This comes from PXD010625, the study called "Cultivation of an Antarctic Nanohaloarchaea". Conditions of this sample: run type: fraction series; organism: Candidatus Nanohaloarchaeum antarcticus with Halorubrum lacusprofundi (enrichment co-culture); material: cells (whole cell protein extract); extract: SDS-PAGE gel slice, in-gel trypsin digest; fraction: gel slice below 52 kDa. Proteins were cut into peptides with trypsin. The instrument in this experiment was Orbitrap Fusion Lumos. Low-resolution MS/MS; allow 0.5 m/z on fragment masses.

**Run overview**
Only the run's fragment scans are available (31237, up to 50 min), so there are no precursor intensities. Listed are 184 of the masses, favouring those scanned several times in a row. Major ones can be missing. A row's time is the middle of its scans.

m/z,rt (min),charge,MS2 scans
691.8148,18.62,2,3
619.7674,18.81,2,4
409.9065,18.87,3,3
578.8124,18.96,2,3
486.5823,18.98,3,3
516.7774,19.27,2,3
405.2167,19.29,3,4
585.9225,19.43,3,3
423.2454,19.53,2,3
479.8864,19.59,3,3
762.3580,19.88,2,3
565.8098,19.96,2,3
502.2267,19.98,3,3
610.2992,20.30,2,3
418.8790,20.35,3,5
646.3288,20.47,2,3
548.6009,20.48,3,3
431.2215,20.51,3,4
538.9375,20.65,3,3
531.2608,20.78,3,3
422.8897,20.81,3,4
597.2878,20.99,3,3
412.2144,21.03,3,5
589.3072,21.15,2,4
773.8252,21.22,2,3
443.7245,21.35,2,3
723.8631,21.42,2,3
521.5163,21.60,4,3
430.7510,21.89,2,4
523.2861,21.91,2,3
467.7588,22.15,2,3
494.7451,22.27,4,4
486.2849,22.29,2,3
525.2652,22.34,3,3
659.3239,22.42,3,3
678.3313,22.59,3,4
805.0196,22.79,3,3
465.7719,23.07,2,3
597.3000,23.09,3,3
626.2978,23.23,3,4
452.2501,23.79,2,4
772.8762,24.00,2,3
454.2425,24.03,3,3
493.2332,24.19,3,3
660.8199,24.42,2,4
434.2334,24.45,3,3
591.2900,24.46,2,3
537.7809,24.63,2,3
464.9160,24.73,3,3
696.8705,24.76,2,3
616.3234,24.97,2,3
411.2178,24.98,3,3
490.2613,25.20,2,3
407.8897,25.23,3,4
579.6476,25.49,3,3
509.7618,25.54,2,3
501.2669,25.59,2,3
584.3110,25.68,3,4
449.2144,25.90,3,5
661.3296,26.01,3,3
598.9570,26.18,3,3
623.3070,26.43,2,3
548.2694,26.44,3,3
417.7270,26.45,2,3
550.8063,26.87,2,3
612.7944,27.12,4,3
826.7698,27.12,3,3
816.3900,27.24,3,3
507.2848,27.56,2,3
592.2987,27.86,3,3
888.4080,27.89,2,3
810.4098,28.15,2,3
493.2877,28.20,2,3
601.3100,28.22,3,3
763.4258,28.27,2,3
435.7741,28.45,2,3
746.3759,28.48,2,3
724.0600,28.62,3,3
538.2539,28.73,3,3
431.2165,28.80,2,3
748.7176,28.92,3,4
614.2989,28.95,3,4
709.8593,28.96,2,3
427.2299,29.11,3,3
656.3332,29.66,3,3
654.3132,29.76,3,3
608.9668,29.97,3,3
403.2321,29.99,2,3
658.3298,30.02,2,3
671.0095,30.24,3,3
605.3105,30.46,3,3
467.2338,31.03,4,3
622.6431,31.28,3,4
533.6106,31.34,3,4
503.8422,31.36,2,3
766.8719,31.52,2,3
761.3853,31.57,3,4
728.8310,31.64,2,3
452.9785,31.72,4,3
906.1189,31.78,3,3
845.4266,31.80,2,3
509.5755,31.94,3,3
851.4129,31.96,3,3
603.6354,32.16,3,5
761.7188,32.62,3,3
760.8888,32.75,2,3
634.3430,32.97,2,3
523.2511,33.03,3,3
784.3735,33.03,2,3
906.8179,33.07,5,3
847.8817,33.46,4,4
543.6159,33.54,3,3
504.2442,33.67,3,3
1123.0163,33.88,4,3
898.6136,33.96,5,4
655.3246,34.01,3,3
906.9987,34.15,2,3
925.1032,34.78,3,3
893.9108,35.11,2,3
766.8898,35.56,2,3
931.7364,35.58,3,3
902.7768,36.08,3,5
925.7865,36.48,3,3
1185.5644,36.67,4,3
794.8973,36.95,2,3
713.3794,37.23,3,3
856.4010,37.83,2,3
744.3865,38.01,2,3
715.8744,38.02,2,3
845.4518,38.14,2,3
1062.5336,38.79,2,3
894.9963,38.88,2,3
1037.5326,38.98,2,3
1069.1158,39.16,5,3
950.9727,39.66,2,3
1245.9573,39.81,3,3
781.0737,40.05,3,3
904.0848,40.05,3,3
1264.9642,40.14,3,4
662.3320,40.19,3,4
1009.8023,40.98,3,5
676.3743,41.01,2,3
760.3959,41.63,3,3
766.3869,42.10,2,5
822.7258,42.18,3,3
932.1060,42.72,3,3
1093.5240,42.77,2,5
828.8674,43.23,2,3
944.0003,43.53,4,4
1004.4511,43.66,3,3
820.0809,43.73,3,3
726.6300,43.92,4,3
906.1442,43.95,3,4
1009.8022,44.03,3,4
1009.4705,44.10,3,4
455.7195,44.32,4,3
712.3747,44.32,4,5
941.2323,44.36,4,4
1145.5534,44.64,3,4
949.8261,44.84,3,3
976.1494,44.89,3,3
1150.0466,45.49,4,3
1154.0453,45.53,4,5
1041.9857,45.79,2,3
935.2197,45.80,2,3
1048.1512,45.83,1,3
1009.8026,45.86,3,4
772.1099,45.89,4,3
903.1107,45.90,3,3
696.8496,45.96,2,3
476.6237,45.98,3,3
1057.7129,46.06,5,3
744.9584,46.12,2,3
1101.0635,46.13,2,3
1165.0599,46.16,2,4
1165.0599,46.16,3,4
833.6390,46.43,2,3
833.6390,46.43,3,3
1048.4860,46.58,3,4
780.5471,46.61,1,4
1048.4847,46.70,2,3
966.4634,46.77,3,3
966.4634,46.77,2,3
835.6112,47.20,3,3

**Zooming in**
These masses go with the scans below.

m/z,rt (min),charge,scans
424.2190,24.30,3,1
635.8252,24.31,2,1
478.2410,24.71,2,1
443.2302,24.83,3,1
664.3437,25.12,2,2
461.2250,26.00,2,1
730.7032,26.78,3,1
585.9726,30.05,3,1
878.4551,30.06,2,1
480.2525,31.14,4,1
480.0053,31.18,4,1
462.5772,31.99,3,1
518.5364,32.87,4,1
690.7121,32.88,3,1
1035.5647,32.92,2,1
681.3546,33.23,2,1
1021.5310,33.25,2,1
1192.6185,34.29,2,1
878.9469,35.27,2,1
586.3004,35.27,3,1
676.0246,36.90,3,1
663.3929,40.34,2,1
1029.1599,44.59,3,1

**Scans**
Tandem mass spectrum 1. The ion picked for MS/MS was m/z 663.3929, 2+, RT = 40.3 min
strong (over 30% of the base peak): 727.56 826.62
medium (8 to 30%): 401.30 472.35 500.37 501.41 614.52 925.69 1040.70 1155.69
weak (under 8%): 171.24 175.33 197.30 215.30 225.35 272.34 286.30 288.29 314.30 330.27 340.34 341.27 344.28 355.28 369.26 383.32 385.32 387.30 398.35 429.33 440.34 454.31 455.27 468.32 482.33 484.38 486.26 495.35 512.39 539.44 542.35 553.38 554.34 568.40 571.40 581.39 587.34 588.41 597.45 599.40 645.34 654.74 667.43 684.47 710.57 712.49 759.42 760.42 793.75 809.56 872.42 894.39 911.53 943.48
Peak assignments: 171.24 is b2, 175.33 is y1, 286.30 is b3, 288.29 is y2, 369.26 is y3-H2O, 383.32 is b4-H2O, 387.30 is y3, 401.30 is b4, 472.35 is a5, 482.33 is b5-H2O, 500.37 is b5, 501.41 is y4, 571.40 is a6, 581.39 is b6-H2O, 599.40 is b6, 614.52 is y5, 712.49 is b7, 727.56 is y6, 826.62 is y7, 925.69 is y8, 1040.70 is y9, 1155.69 is y10
Possible peptides:
#1 GLDDVVIINVLR (prob. 0.99)

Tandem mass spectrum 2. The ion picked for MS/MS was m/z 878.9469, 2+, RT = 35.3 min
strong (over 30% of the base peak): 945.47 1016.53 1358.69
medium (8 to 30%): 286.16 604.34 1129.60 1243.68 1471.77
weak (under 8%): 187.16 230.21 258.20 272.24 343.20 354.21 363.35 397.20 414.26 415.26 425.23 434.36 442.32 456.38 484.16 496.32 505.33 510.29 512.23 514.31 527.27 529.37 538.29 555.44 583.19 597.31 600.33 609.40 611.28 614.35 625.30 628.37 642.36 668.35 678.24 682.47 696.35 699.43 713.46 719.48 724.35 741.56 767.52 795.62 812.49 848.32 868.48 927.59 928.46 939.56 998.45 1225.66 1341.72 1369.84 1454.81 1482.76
Peak assignments: 286.16 is b2, 496.32 is b4-H2O, 505.33 is y5, 514.31 is b4, 604.34 is y6, 611.28 is b5-NH3, 628.37 is b5, 713.46 is a6, 719.48 is y7, 724.35 is b6-NH3, 741.56 is b6, 812.49 is b7, 848.32 is y8, 927.59 is y9-H2O, 945.47 is y9, 998.45 is y10-H2O, 1016.53 is y10, 1129.60 is y11, 1243.68 is y12, 1341.72 is y13-NH3, 1358.69 is y13, 1454.81 is y14-NH3, 1471.77 is y14
Possible peptides:
#1 VWIDNLAPEDVAASTR (prob. 0.99)

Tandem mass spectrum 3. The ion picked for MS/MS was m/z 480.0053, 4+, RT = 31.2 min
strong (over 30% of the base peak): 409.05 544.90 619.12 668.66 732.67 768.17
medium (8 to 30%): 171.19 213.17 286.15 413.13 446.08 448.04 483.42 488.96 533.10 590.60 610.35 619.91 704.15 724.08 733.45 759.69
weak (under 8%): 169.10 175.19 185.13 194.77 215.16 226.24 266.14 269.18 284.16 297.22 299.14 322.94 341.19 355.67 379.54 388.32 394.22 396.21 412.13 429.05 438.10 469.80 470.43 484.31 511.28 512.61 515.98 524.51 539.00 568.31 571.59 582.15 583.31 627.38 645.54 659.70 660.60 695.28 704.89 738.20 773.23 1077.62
Peak assignments: 171.19 is b2, 175.19 is y1, 286.15 is b3, 388.32 is y3, 413.13 is y12³⁺, 446.08 is y13³⁺, 448.04 is y8²⁺, 483.42 is y9²⁺, 488.96 is y15³⁺, 511.28 is b6, 533.10 is y10²⁺, 544.90 is y17³⁺, 590.60 is y11²⁺, 619.12 is y12²⁺, 627.38 is y6-NH3, 668.66 is y13²⁺, 704.15 is y14²⁺, 732.67 is y15²⁺, 768.17 is y16²⁺
Possible peptides:
#1 AVDPAGAVGDVAHLAANGRR (prob. 0.99)

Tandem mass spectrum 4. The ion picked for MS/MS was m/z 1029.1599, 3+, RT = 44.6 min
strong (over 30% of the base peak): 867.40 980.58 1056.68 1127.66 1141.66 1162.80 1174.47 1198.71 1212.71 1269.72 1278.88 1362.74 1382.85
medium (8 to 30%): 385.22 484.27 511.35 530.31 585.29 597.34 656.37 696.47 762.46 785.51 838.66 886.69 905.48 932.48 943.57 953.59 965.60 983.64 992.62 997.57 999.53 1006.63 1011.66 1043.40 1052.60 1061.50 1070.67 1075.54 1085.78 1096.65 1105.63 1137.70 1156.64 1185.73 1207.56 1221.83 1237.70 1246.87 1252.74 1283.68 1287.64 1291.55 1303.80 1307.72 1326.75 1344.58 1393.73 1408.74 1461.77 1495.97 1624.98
Peak assignments: 511.35 is y4, 530.31 is b5, 867.40 is y7, 886.69 is y23³⁺, 905.48 is y24³⁺, 980.58 is y8, 1127.66 is y9, 1198.71 is y10, 1252.74 is y11-NH3, 1269.72 is y11, 1278.88 is y22²⁺, 1382.85 is y12, 1495.97 is y13, 1624.98 is y14
Possible peptides:
#1 EIEGTPNDEEAM(+15.99)EELIAAFLDQIH(+57.02)VAK (prob. 0.30)
#2 EIEGTPNDEEAM(+15.99)EELIAAFLD(+57.02)QIHVAK (prob. 0.05)

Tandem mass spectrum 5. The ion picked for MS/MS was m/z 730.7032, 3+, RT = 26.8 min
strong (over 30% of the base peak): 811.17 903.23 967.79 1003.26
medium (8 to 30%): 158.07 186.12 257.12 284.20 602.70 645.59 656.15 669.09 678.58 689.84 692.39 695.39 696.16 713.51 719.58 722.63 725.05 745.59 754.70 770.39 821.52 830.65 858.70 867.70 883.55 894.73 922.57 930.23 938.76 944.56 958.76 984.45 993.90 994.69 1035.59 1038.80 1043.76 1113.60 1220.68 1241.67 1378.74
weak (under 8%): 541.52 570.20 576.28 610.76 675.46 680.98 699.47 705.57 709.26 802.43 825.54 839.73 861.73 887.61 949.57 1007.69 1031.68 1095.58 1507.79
Peak assignments: 158.07 is a2, 186.12 is b2, 257.12 is b3, 284.20 is y2, 570.20 is b6, 576.28 is y4, 602.70 is y15³⁺, 645.59 is b12-H2O²⁺ or y16³⁺, 669.09 is y17³⁺, 680.98 is y11-H2O²⁺, 689.84 is y11²⁺, 695.39 is y5-H2O, 713.51 is y5, 725.05 is parent-H2O³⁺, 745.59 is y12-H2O²⁺, 754.70 is y12²⁺, 770.39 is y6, 811.17 is y13²⁺, 858.70 is y14-H2O²⁺, 867.70 is y14²⁺, 883.55 is y7, 903.23 is y15²⁺, 949.57 is b9, 958.76 is y16-H2O²⁺, 967.79 is y16²⁺, 984.45 is y8, 1003.26 is y17²⁺, 1038.80 is y18²⁺, 1095.58 is y9-H2O, 1113.60 is y9, 1241.67 is y10, 1378.74 is y11, 1507.79 is y12
Possible peptides:
#1 NAAEAILEHKETLGHYEHK (prob. 0.99)

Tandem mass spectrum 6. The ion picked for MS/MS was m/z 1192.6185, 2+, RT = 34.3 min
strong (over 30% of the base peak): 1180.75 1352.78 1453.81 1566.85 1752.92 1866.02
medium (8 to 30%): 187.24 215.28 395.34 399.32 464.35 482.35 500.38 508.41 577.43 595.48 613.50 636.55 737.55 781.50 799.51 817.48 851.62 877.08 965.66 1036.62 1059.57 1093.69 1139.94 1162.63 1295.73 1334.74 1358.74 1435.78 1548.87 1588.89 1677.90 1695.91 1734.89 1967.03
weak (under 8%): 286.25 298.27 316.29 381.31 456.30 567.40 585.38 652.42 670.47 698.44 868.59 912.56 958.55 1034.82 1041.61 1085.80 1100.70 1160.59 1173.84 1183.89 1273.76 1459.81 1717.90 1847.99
Peak assignments: none made
Possible peptides: no reliable match

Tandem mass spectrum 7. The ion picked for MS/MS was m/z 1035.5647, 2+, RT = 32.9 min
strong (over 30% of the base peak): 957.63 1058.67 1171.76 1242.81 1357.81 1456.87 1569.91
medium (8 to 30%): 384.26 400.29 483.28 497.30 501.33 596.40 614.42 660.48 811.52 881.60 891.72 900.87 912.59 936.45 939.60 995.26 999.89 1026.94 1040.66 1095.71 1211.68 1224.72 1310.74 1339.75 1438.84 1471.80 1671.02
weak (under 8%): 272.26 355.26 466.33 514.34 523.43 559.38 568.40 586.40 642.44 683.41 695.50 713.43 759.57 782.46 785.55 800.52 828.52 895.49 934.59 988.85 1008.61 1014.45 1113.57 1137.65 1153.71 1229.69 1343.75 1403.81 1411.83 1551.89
Peak assignments: 272.26 is b3, 400.29 is b4, 483.28 is b5-H2O, 501.33 is b5, 523.43 is y4, 596.40 is b6-H2O, 614.42 is b6, 642.44 is y5-H2O, 660.48 is y5, 695.50 is b7-H2O, 713.43 is b7, 759.57 is y6, 785.55 is y14²⁺, 800.52 is a8, 811.52 is b8-NH3, 828.52 is b8, 881.60 is b9-H2O, 939.60 is y8-H2O, 957.63 is y8, 1026.94 is parent-H2O²⁺, 1040.66 is y9-H2O, 1058.67 is y9, 1095.71 is b11-H2O, 1113.57 is b11, 1153.71 is y10-H2O, 1171.76 is y10, 1224.72 is y11-H2O, 1242.81 is y11, 1339.75 is y12-H2O, 1357.81 is y12, 1438.84 is y13-H2O, 1456.87 is y13, 1551.89 is y14-H2O, 1569.91 is y14, 1671.02 is y15
Possible peptides:
#1 VGDQTIVDALTPTVHTFKK (prob. 0.99)

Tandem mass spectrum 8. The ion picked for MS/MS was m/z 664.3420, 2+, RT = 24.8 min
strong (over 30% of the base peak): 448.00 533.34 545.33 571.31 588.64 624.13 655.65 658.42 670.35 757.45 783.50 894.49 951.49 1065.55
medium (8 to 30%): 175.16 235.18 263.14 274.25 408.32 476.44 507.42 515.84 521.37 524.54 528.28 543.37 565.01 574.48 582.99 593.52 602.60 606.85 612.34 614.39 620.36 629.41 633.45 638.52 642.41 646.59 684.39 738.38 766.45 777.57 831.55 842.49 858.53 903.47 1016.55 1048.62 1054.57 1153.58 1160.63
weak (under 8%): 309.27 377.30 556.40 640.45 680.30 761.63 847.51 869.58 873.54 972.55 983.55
Peak assignments: 175.16 is y1, 235.18 is a2, 263.14 is b2, 377.30 is b3, 448.00 is y8²⁺, 476.44 is y9²⁺, 528.28 is y5-NH3, 533.34 is y10²⁺, 543.37 is a5, 545.33 is y5, 571.31 is b5, 582.99 is y11²⁺, 640.45 is y6-H2O, 655.65 is parent-H2O²⁺, 658.42 is y6, 670.35 is b6, 757.45 is y7, 766.45 is b7-NH3, 783.50 is b7, 894.49 is y8, 951.49 is y9, 1065.55 is y10, 1153.58 is b11
Possible peptides:
#1 YVNGHVLPGTDR (prob. 0.99)

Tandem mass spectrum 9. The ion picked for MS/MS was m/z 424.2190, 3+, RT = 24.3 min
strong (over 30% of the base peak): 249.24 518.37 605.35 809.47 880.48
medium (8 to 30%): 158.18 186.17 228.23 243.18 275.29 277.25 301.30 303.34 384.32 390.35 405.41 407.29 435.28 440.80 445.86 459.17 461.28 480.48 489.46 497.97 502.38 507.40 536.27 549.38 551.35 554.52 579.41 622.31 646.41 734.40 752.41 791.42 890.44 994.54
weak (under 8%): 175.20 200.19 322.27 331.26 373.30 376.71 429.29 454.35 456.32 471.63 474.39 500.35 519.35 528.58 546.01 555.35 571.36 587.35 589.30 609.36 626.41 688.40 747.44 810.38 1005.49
Peak assignments: 249.24 is a2, 275.29 is y2, 277.25 is b2, 303.34 is y6²⁺, 373.30 is b3-H2O, 376.71 is y7²⁺, 405.41 is y8²⁺, 440.80 is y9²⁺, 461.28 is y4, 497.97 is y10²⁺, 500.35 is y5-H2O, 518.37 is y5, 554.52 is y11²⁺, 587.35 is y6-H2O, 605.35 is y6, 734.40 is y7-H2O, 752.41 is y7, 791.42 is y8-H2O, 809.47 is y8, 880.48 is y9, 994.54 is y10
Possible peptides:
#1 YLNAGFSGGEKK (prob. 0.99)

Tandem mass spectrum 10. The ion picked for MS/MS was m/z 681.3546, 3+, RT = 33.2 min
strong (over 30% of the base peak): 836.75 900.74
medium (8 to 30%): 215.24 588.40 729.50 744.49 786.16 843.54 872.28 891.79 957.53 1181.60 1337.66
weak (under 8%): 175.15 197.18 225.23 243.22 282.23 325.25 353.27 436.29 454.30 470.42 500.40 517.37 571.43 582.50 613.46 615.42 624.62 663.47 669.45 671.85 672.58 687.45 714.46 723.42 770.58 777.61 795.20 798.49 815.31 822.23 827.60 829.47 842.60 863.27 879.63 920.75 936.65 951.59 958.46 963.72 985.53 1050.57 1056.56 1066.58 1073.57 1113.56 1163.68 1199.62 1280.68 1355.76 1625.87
Peak assignments: 175.15 is y1, 215.24 is a2, 225.23 is b2-H2O, 243.22 is b2, 282.23 is b3-H2O, 353.27 is b4-H2O, 454.30 is b5-H2O, 500.40 is y4-NH3, 517.37 is y4, 588.40 is y5, 671.85 is y12²⁺, 687.45 is y6, 729.50 is y13²⁺, 744.49 is y7, 786.16 is y14²⁺, 827.60 is y15-H2O²⁺, 836.75 is y15²⁺, 843.54 is y8, 872.28 is y16²⁺, 891.79 is y17-H2O²⁺, 900.74 is y17²⁺, 951.59 is b9-H2O, 1066.58 is b10-H2O, 1073.57 is y10, 1181.60 is b11-H2O, 1199.62 is b11, 1280.68 is b12-H2O, 1337.66 is b13-H2O, 1355.76 is b13
Possible peptides:
#1 EIGATIDRIDDVGVANLDR (prob. 0.99)

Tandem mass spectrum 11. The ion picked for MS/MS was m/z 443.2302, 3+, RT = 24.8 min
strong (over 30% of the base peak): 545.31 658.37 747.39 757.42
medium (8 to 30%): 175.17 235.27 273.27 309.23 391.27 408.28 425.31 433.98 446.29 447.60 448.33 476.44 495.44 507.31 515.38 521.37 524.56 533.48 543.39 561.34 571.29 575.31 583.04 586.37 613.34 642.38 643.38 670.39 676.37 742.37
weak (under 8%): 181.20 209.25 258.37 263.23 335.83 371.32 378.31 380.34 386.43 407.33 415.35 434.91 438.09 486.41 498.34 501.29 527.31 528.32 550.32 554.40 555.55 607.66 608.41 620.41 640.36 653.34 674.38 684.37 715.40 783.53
Peak assignments: 175.17 is y1, 263.23 is b2, 335.83 is b6²⁺, 448.33 is y4, 476.44 is y9²⁺, 527.31 is y5-H2O, 533.48 is y10²⁺, 545.31 is y5, 571.29 is b5, 583.04 is y11²⁺, 640.36 is y6-H2O, 653.34 is b6-NH3, 658.37 is y6, 670.39 is b6, 757.42 is y7, 783.53 is b7
Possible peptides:
#1 YVNGHVLPSADR (prob. 0.80)
#2 YVNGHVLPGTDR (prob. 0.05)

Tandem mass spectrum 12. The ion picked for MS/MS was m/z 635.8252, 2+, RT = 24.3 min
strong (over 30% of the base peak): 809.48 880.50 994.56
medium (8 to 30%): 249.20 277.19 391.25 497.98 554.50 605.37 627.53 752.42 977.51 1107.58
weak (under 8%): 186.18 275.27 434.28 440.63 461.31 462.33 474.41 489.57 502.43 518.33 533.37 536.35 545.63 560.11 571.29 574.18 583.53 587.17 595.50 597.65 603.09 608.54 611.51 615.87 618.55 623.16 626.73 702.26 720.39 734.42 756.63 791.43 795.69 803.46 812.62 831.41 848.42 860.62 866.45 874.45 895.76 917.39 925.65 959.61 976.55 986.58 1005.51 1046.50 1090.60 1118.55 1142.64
Same neutral mass as scan 9, at another charge and at about the same time. Recurring here: scan 9's y5, y6, y7, y8, y9, y10, y10²⁺ and y11²⁺.
Peak assignments: 249.20 is a2, 275.27 is y2, 277.19 is b2, 391.25 is b3, 434.28 is a4, 461.31 is y4, 462.33 is b4, 497.98 is y10²⁺, 518.33 is y5, 554.50 is y11²⁺, 605.37 is y6, 734.42 is y7-H2O, 752.42 is y7, 791.43 is y8-H2O, 809.48 is y8, 880.50 is y9, 976.55 is y10-H2O, 977.51 is y10-NH3, 994.56 is y10, 1090.60 is y11-NH3, 1107.58 is y11
Possible peptides:
#1 YLNAGFSGGEKK (prob. 0.99)

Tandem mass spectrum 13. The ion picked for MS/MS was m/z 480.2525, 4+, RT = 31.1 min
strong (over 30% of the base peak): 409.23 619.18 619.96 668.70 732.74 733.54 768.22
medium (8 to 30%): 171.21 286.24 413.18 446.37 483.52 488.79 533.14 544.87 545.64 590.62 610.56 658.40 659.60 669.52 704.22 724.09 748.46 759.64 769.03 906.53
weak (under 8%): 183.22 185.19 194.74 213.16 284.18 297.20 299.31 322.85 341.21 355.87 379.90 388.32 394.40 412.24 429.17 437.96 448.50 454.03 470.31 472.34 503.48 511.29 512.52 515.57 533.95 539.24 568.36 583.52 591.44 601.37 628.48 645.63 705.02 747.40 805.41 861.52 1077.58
Against scan 3, the neutral mass is about 0.99 Da heavier. Shared peaks include scan 3's y11²⁺, y12²⁺, y12³⁺, y13²⁺, y13³⁺, y14²⁺, y15²⁺ and y16²⁺.
Peak assignments: 171.21 is b2, 194.74 is y3²⁺, 286.24 is b3, 379.90 is y7²⁺, 388.32 is y3, 413.18 is y12³⁺, 446.37 is y13³⁺, 511.29 is b6, 533.14 is y10²⁺, 590.62 is y11²⁺, 610.56 is y12-H2O²⁺ or y19-H2O³⁺, 619.18 is y12²⁺, 668.70 is y13²⁺, 704.22 is y14²⁺, 724.09 is y15-H2O²⁺, 732.74 is y15²⁺, 759.64 is y16-H2O²⁺, 768.22 is y16²⁺
Possible peptides:
#1 AVDPAGAVGDVAHLAAN(+0.98)GRR (prob. 0.95)

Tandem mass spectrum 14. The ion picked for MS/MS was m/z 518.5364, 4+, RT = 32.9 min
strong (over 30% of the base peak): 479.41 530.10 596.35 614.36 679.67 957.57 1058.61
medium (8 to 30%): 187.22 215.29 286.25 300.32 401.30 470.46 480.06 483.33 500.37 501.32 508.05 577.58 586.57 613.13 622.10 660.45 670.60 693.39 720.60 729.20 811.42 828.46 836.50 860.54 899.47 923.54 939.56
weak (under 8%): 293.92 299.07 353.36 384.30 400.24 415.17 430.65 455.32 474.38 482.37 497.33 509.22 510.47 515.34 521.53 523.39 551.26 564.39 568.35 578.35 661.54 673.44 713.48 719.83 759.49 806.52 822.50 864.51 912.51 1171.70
Peak assignments: 400.24 is b4, 479.41 is y8²⁺, 483.33 is b5-H2O, 501.32 is b5, 523.39 is y4, 530.10 is y9²⁺, 577.58 is y10-H2O²⁺, 586.57 is y10²⁺, 596.35 is b6-H2O, 613.13 is y11-H2O²⁺, 614.36 is b6, 622.10 is y11²⁺, 660.45 is y5, 661.54 is y5 isotope, 670.60 is y12-H2O²⁺, 679.67 is y12²⁺, 713.48 is b7, 729.20 is y13²⁺, 759.49 is y6, 811.42 is b8-NH3, 828.46 is b8, 860.54 is y7, 899.47 is b9, 939.56 is y8-H2O, 957.57 is y8, 1058.61 is y9, 1171.70 is y10
Possible peptides:
#1 VGDQTIVDALTPTVHTFKK with an M+1 precursor (prob. 0.99)

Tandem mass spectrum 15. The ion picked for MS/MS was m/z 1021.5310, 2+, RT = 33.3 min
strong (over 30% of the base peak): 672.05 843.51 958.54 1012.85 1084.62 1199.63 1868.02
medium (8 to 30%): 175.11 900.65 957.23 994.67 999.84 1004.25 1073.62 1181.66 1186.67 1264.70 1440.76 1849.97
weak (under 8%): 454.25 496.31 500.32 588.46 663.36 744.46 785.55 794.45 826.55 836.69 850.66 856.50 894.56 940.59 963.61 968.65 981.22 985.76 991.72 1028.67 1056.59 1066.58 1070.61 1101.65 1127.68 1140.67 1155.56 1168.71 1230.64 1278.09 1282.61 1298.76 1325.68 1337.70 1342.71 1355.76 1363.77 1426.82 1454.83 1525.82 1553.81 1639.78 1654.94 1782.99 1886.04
Same neutral mass as scan 10, at another charge and at about the same time. Shared peaks include that scan's y1, y5, y7, y8, y10, y12²⁺, y15²⁺ and y17²⁺.
Peak assignments: 175.11 is y1, 454.25 is b5-H2O, 500.32 is y4-NH3, 588.46 is y5, 672.05 is y12²⁺, 744.46 is y7, 826.55 is y8-NH3, 836.69 is y15²⁺, 843.51 is y8, 856.50 is b8, 900.65 is y17²⁺, 940.59 is y9-H2O, 957.23 is y18²⁺, 958.54 is y9, 1012.85 is parent-H2O²⁺, 1066.58 is b10-H2O, 1073.62 is y10, 1084.62 is b10, 1168.71 is y11-H2O, 1181.66 is b11-H2O, 1186.67 is y11, 1199.63 is b11, 1298.76 is b12, 1325.68 is y12-NH3, 1337.70 is b13-H2O, 1342.71 is y12, 1355.76 is b13, 1426.82 is a14, 1440.76 is y13-NH3, 1454.83 is b14, 1525.82 is b15, 1553.81 is y14-NH3, 1639.78 is b16, 1654.94 is y15-NH3, 1782.99 is y17-NH3, 1849.97 is b18-H2O, 1868.02 is b18
Possible peptides:
#1 EIGATIDRIDDVGVANLDR (prob. 0.99)

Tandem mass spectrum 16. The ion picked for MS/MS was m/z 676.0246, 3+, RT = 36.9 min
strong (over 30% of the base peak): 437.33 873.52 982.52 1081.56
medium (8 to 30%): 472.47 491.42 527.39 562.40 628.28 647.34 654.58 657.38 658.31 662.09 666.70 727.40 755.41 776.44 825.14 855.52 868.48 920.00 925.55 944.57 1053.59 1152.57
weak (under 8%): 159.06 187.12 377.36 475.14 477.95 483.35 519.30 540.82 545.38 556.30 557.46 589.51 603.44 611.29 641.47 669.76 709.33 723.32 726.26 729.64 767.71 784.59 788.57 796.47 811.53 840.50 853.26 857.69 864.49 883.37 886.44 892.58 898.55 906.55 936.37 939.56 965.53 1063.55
Peak assignments: 187.12 is a2, 377.36 is y3, 437.33 is y8²⁺, 491.42 is y4, 545.38 is y5-NH3, 556.30 is b5, 562.40 is y5, 657.38 is y6-H2O, 658.31 is y6-NH3, 727.40 is a7, 755.41 is b7, 776.44 is y7, 825.14 is b17²⁺, 840.50 is a8, 855.52 is y8-H2O, 868.48 is b8, 873.52 is y8, 925.55 is b9, 944.57 is y9, 965.53 is b10-NH3, 982.52 is b10, 1053.59 is a11, 1063.55 is b11-H2O, 1081.56 is b11, 1152.57 is b12
Possible peptides:
#1 DVFGHAQLGGVAPTLANMVK with an M+1 precursor (prob. 0.99)

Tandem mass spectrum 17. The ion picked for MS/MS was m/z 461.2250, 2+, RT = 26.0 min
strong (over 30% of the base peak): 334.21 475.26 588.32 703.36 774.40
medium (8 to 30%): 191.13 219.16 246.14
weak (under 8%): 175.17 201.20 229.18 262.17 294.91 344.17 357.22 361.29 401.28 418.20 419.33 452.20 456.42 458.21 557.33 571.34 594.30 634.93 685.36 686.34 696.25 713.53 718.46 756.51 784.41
Peak assignments: 175.17 is y1, 191.13 is a2, 201.20 is b2-H2O, 219.16 is b2, 246.14 is y2, 334.21 is b3, 418.20 is y4, 458.21 is y5-NH3, 475.26 is y5, 588.32 is y6, 685.36 is y7-H2O, 703.36 is y7, 774.40 is y8
Possible peptides:
#1 FADLGGDAR (prob. 0.99)

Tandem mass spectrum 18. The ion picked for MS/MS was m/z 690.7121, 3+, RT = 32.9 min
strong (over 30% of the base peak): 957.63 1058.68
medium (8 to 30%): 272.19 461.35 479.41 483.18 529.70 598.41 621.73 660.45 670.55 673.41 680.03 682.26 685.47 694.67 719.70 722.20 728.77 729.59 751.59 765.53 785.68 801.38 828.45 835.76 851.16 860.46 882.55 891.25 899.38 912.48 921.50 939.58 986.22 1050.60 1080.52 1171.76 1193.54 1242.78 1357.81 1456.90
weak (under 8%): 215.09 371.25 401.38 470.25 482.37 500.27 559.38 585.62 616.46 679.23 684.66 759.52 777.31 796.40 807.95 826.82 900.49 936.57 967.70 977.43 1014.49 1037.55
The same neutral mass as scan 7, in a different charge state and at about the same time. Shared peaks include that scan's y6, y8, y9, y10, y11, y12, y13 and y14²⁺.
Peak assignments: 272.19 is b3, 479.41 is y8²⁺, 483.18 is b5-H2O, 529.70 is y9²⁺, 621.73 is y11²⁺, 660.45 is y5, 670.55 is y12-H2O²⁺, 759.52 is y6, 765.53 is b15-H2O²⁺, 785.68 is y14²⁺, 828.45 is b8, 860.46 is y7, 891.25 is y16-H2O²⁺, 939.58 is y8-H2O, 957.63 is y8, 986.22 is y18²⁺, 1058.68 is y9, 1171.76 is y10, 1242.78 is y11, 1357.81 is y12, 1456.90 is y13
Possible peptides:
#1 VGDQTIVDALTPTVHTFKK (prob. 0.99)

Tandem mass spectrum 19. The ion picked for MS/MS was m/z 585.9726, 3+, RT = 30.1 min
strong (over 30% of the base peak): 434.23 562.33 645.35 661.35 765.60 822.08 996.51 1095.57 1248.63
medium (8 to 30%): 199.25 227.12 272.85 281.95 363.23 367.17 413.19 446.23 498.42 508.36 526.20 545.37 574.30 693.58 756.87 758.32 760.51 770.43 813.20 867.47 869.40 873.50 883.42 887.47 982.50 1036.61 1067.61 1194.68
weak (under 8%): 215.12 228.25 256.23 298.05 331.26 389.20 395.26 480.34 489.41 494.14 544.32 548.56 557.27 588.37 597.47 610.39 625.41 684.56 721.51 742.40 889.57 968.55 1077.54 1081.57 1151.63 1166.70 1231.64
Peak assignments: 199.25 is a2, 227.12 is b2, 281.95 is y5²⁺, 331.26 is y6²⁺, 363.23 is y3, 434.23 is y4, 480.34 is a5, 508.36 is b5, 544.32 is y5-H2O, 545.37 is y5-NH3, 562.33 is y5, 661.35 is y6, 684.56 is y12-H2O²⁺, 693.58 is y12²⁺, 742.40 is y7-H2O, 760.51 is y7, 765.60 is y14²⁺, 822.08 is y15²⁺, 867.47 is b8, 889.57 is y8, 996.51 is b9, 1036.61 is y9, 1077.54 is b10-H2O, 1095.57 is b10, 1151.63 is y10, 1194.68 is b11, 1231.64 is y11-NH3, 1248.63 is y11
Possible peptides:
#1 ILSGHPDFEVVQATSR (prob. 0.99)

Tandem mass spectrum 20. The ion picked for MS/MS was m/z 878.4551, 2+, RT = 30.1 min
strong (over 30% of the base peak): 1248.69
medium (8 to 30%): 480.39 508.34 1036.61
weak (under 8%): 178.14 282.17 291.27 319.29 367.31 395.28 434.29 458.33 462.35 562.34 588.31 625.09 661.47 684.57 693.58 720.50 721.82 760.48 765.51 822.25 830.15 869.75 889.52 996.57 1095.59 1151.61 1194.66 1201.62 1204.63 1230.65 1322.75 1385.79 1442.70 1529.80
Same neutral mass as scan 19, in a different charge state and at about the same time. Recurring here: that scan's y7, y8, y9, y10, y11, y12²⁺, y14²⁺ and y15²⁺.
Peak assignments: 434.29 is y4, 480.39 is a5, 508.34 is b5, 562.34 is y5, 661.47 is y6, 684.57 is y12-H2O²⁺, 693.58 is y12²⁺, 760.48 is y7, 765.51 is y14²⁺, 822.25 is y15²⁺, 869.75 is parent-H2O²⁺, 889.52 is y8, 996.57 is b9, 1036.61 is y9, 1095.59 is b10, 1151.61 is y10, 1194.66 is b11, 1230.65 is y11-H2O, 1248.69 is y11, 1322.75 is b12, 1385.79 is y12, 1529.80 is y14
Possible peptides:
#1 ILSGHPDFEVVQATSR (prob. 0.99)

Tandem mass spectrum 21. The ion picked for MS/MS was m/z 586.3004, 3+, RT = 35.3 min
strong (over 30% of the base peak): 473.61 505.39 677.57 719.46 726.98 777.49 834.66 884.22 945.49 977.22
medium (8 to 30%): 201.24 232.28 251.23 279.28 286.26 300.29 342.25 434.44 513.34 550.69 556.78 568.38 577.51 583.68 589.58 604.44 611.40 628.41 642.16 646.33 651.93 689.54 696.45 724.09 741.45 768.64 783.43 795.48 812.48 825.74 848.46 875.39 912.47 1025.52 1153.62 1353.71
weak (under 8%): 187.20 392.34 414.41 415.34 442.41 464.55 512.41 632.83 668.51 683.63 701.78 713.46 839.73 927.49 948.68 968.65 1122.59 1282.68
Same neutral mass as scan 2, at another charge and at about the same time. Recurring here: scan 2's b2, b5, b7, y5, y6, y7, y8 and y9.
Peak assignments: 286.26 is b2, 434.44 is y4, 464.55 is y9-H2O²⁺, 473.61 is y9²⁺, 505.39 is y5, 568.38 is b10-H2O²⁺, 577.51 is b10²⁺, 604.44 is y6, 611.40 is b5-NH3, 628.41 is b5, 713.46 is a6, 719.46 is y7, 741.45 is b6 or b14²⁺, 795.48 is b7-NH3, 812.48 is b7, 848.46 is y8, 927.49 is y9-H2O, 945.49 is y9, 1153.62 is b10
Possible peptides:
#1 VWIDNLAPEDVAASTR (prob. 0.99)

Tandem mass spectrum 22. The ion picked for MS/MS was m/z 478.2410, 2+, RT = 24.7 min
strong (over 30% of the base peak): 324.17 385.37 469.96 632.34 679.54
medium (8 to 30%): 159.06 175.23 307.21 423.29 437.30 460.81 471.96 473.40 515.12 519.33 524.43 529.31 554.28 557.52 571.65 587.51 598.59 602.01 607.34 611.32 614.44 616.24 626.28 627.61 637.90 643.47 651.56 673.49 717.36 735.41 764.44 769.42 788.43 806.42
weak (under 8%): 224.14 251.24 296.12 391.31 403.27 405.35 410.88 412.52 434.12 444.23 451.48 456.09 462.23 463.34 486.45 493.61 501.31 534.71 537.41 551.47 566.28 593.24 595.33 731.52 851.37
Peak assignments: 175.23 is y1, 296.12 is a2, 324.17 is b2, 385.37 is y6²⁺, 391.31 is y3, 437.30 is b3, 501.31 is y4-H2O, 519.33 is y4, 537.41 is a4, 632.34 is y5, 764.44 is b6-NH3, 769.42 is y6
Possible peptides:
#1 WHLQTDR (prob. 0.98)

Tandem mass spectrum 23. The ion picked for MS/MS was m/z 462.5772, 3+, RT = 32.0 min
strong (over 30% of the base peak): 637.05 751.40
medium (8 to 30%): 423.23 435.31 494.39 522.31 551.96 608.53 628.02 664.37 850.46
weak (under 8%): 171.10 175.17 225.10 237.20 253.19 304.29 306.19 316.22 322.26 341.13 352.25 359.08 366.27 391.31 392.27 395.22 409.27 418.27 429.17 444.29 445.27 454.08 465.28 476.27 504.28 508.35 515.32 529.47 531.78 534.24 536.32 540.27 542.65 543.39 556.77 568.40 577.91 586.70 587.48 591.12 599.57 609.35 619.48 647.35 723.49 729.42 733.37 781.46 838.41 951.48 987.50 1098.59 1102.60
Peak assignments: 171.10 is b2, 175.17 is y1, 322.26 is y2, 435.31 is y3, 494.39 is y9²⁺, 508.35 is a5, 536.32 is b5, 551.96 is y10²⁺, 608.53 is y11²⁺, 628.02 is y12-H2O²⁺, 637.05 is y12²⁺, 664.37 is y6, 733.37 is y7-H2O, 751.40 is y7, 850.46 is y8, 951.48 is b10, 987.50 is y9, 1102.60 is y10
Possible peptides:
#1 LGLDHVSGGDIFR (prob. 0.99)

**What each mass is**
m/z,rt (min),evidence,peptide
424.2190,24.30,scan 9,YLNAGFSGGEKK
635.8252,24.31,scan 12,YLNAGFSGGEKK
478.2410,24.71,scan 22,WHLQTDR
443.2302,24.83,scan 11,YVNGHVLPSADR (uncertain)
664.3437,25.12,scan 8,YVNGHVLPGTDR
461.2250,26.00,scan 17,FADLGGDAR
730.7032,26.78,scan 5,NAAEAILEHKETLGHYEHK
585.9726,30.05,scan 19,ILSGHPDFEVVQATSR
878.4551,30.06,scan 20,ILSGHPDFEVVQATSR
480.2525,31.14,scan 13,AVDPAGAVGDVAHLAAN(+0.98)GRR
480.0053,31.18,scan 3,AVDPAGAVGDVAHLAANGRR
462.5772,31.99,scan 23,LGLDHVSGGDIFR
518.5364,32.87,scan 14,VGDQTIVDALTPTVHTFKK with an M+1 precursor
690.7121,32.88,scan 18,VGDQTIVDALTPTVHTFKK
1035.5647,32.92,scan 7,VGDQTIVDALTPTVHTFKK
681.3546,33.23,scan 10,EIGATIDRIDDVGVANLDR
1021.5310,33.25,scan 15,EIGATIDRIDDVGVANLDR
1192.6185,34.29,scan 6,no label
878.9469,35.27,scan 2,VWIDNLAPEDVAASTR
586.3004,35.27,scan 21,VWIDNLAPEDVAASTR
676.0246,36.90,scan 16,DVFGHAQLGGVAPTLANMVK with an M+1 precursor
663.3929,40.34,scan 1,GLDDVVIINVLR
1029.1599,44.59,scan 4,EIEGTPNDEEAM(+15.99)EELIAAFLDQIH(+57.02)VAK (only a guess)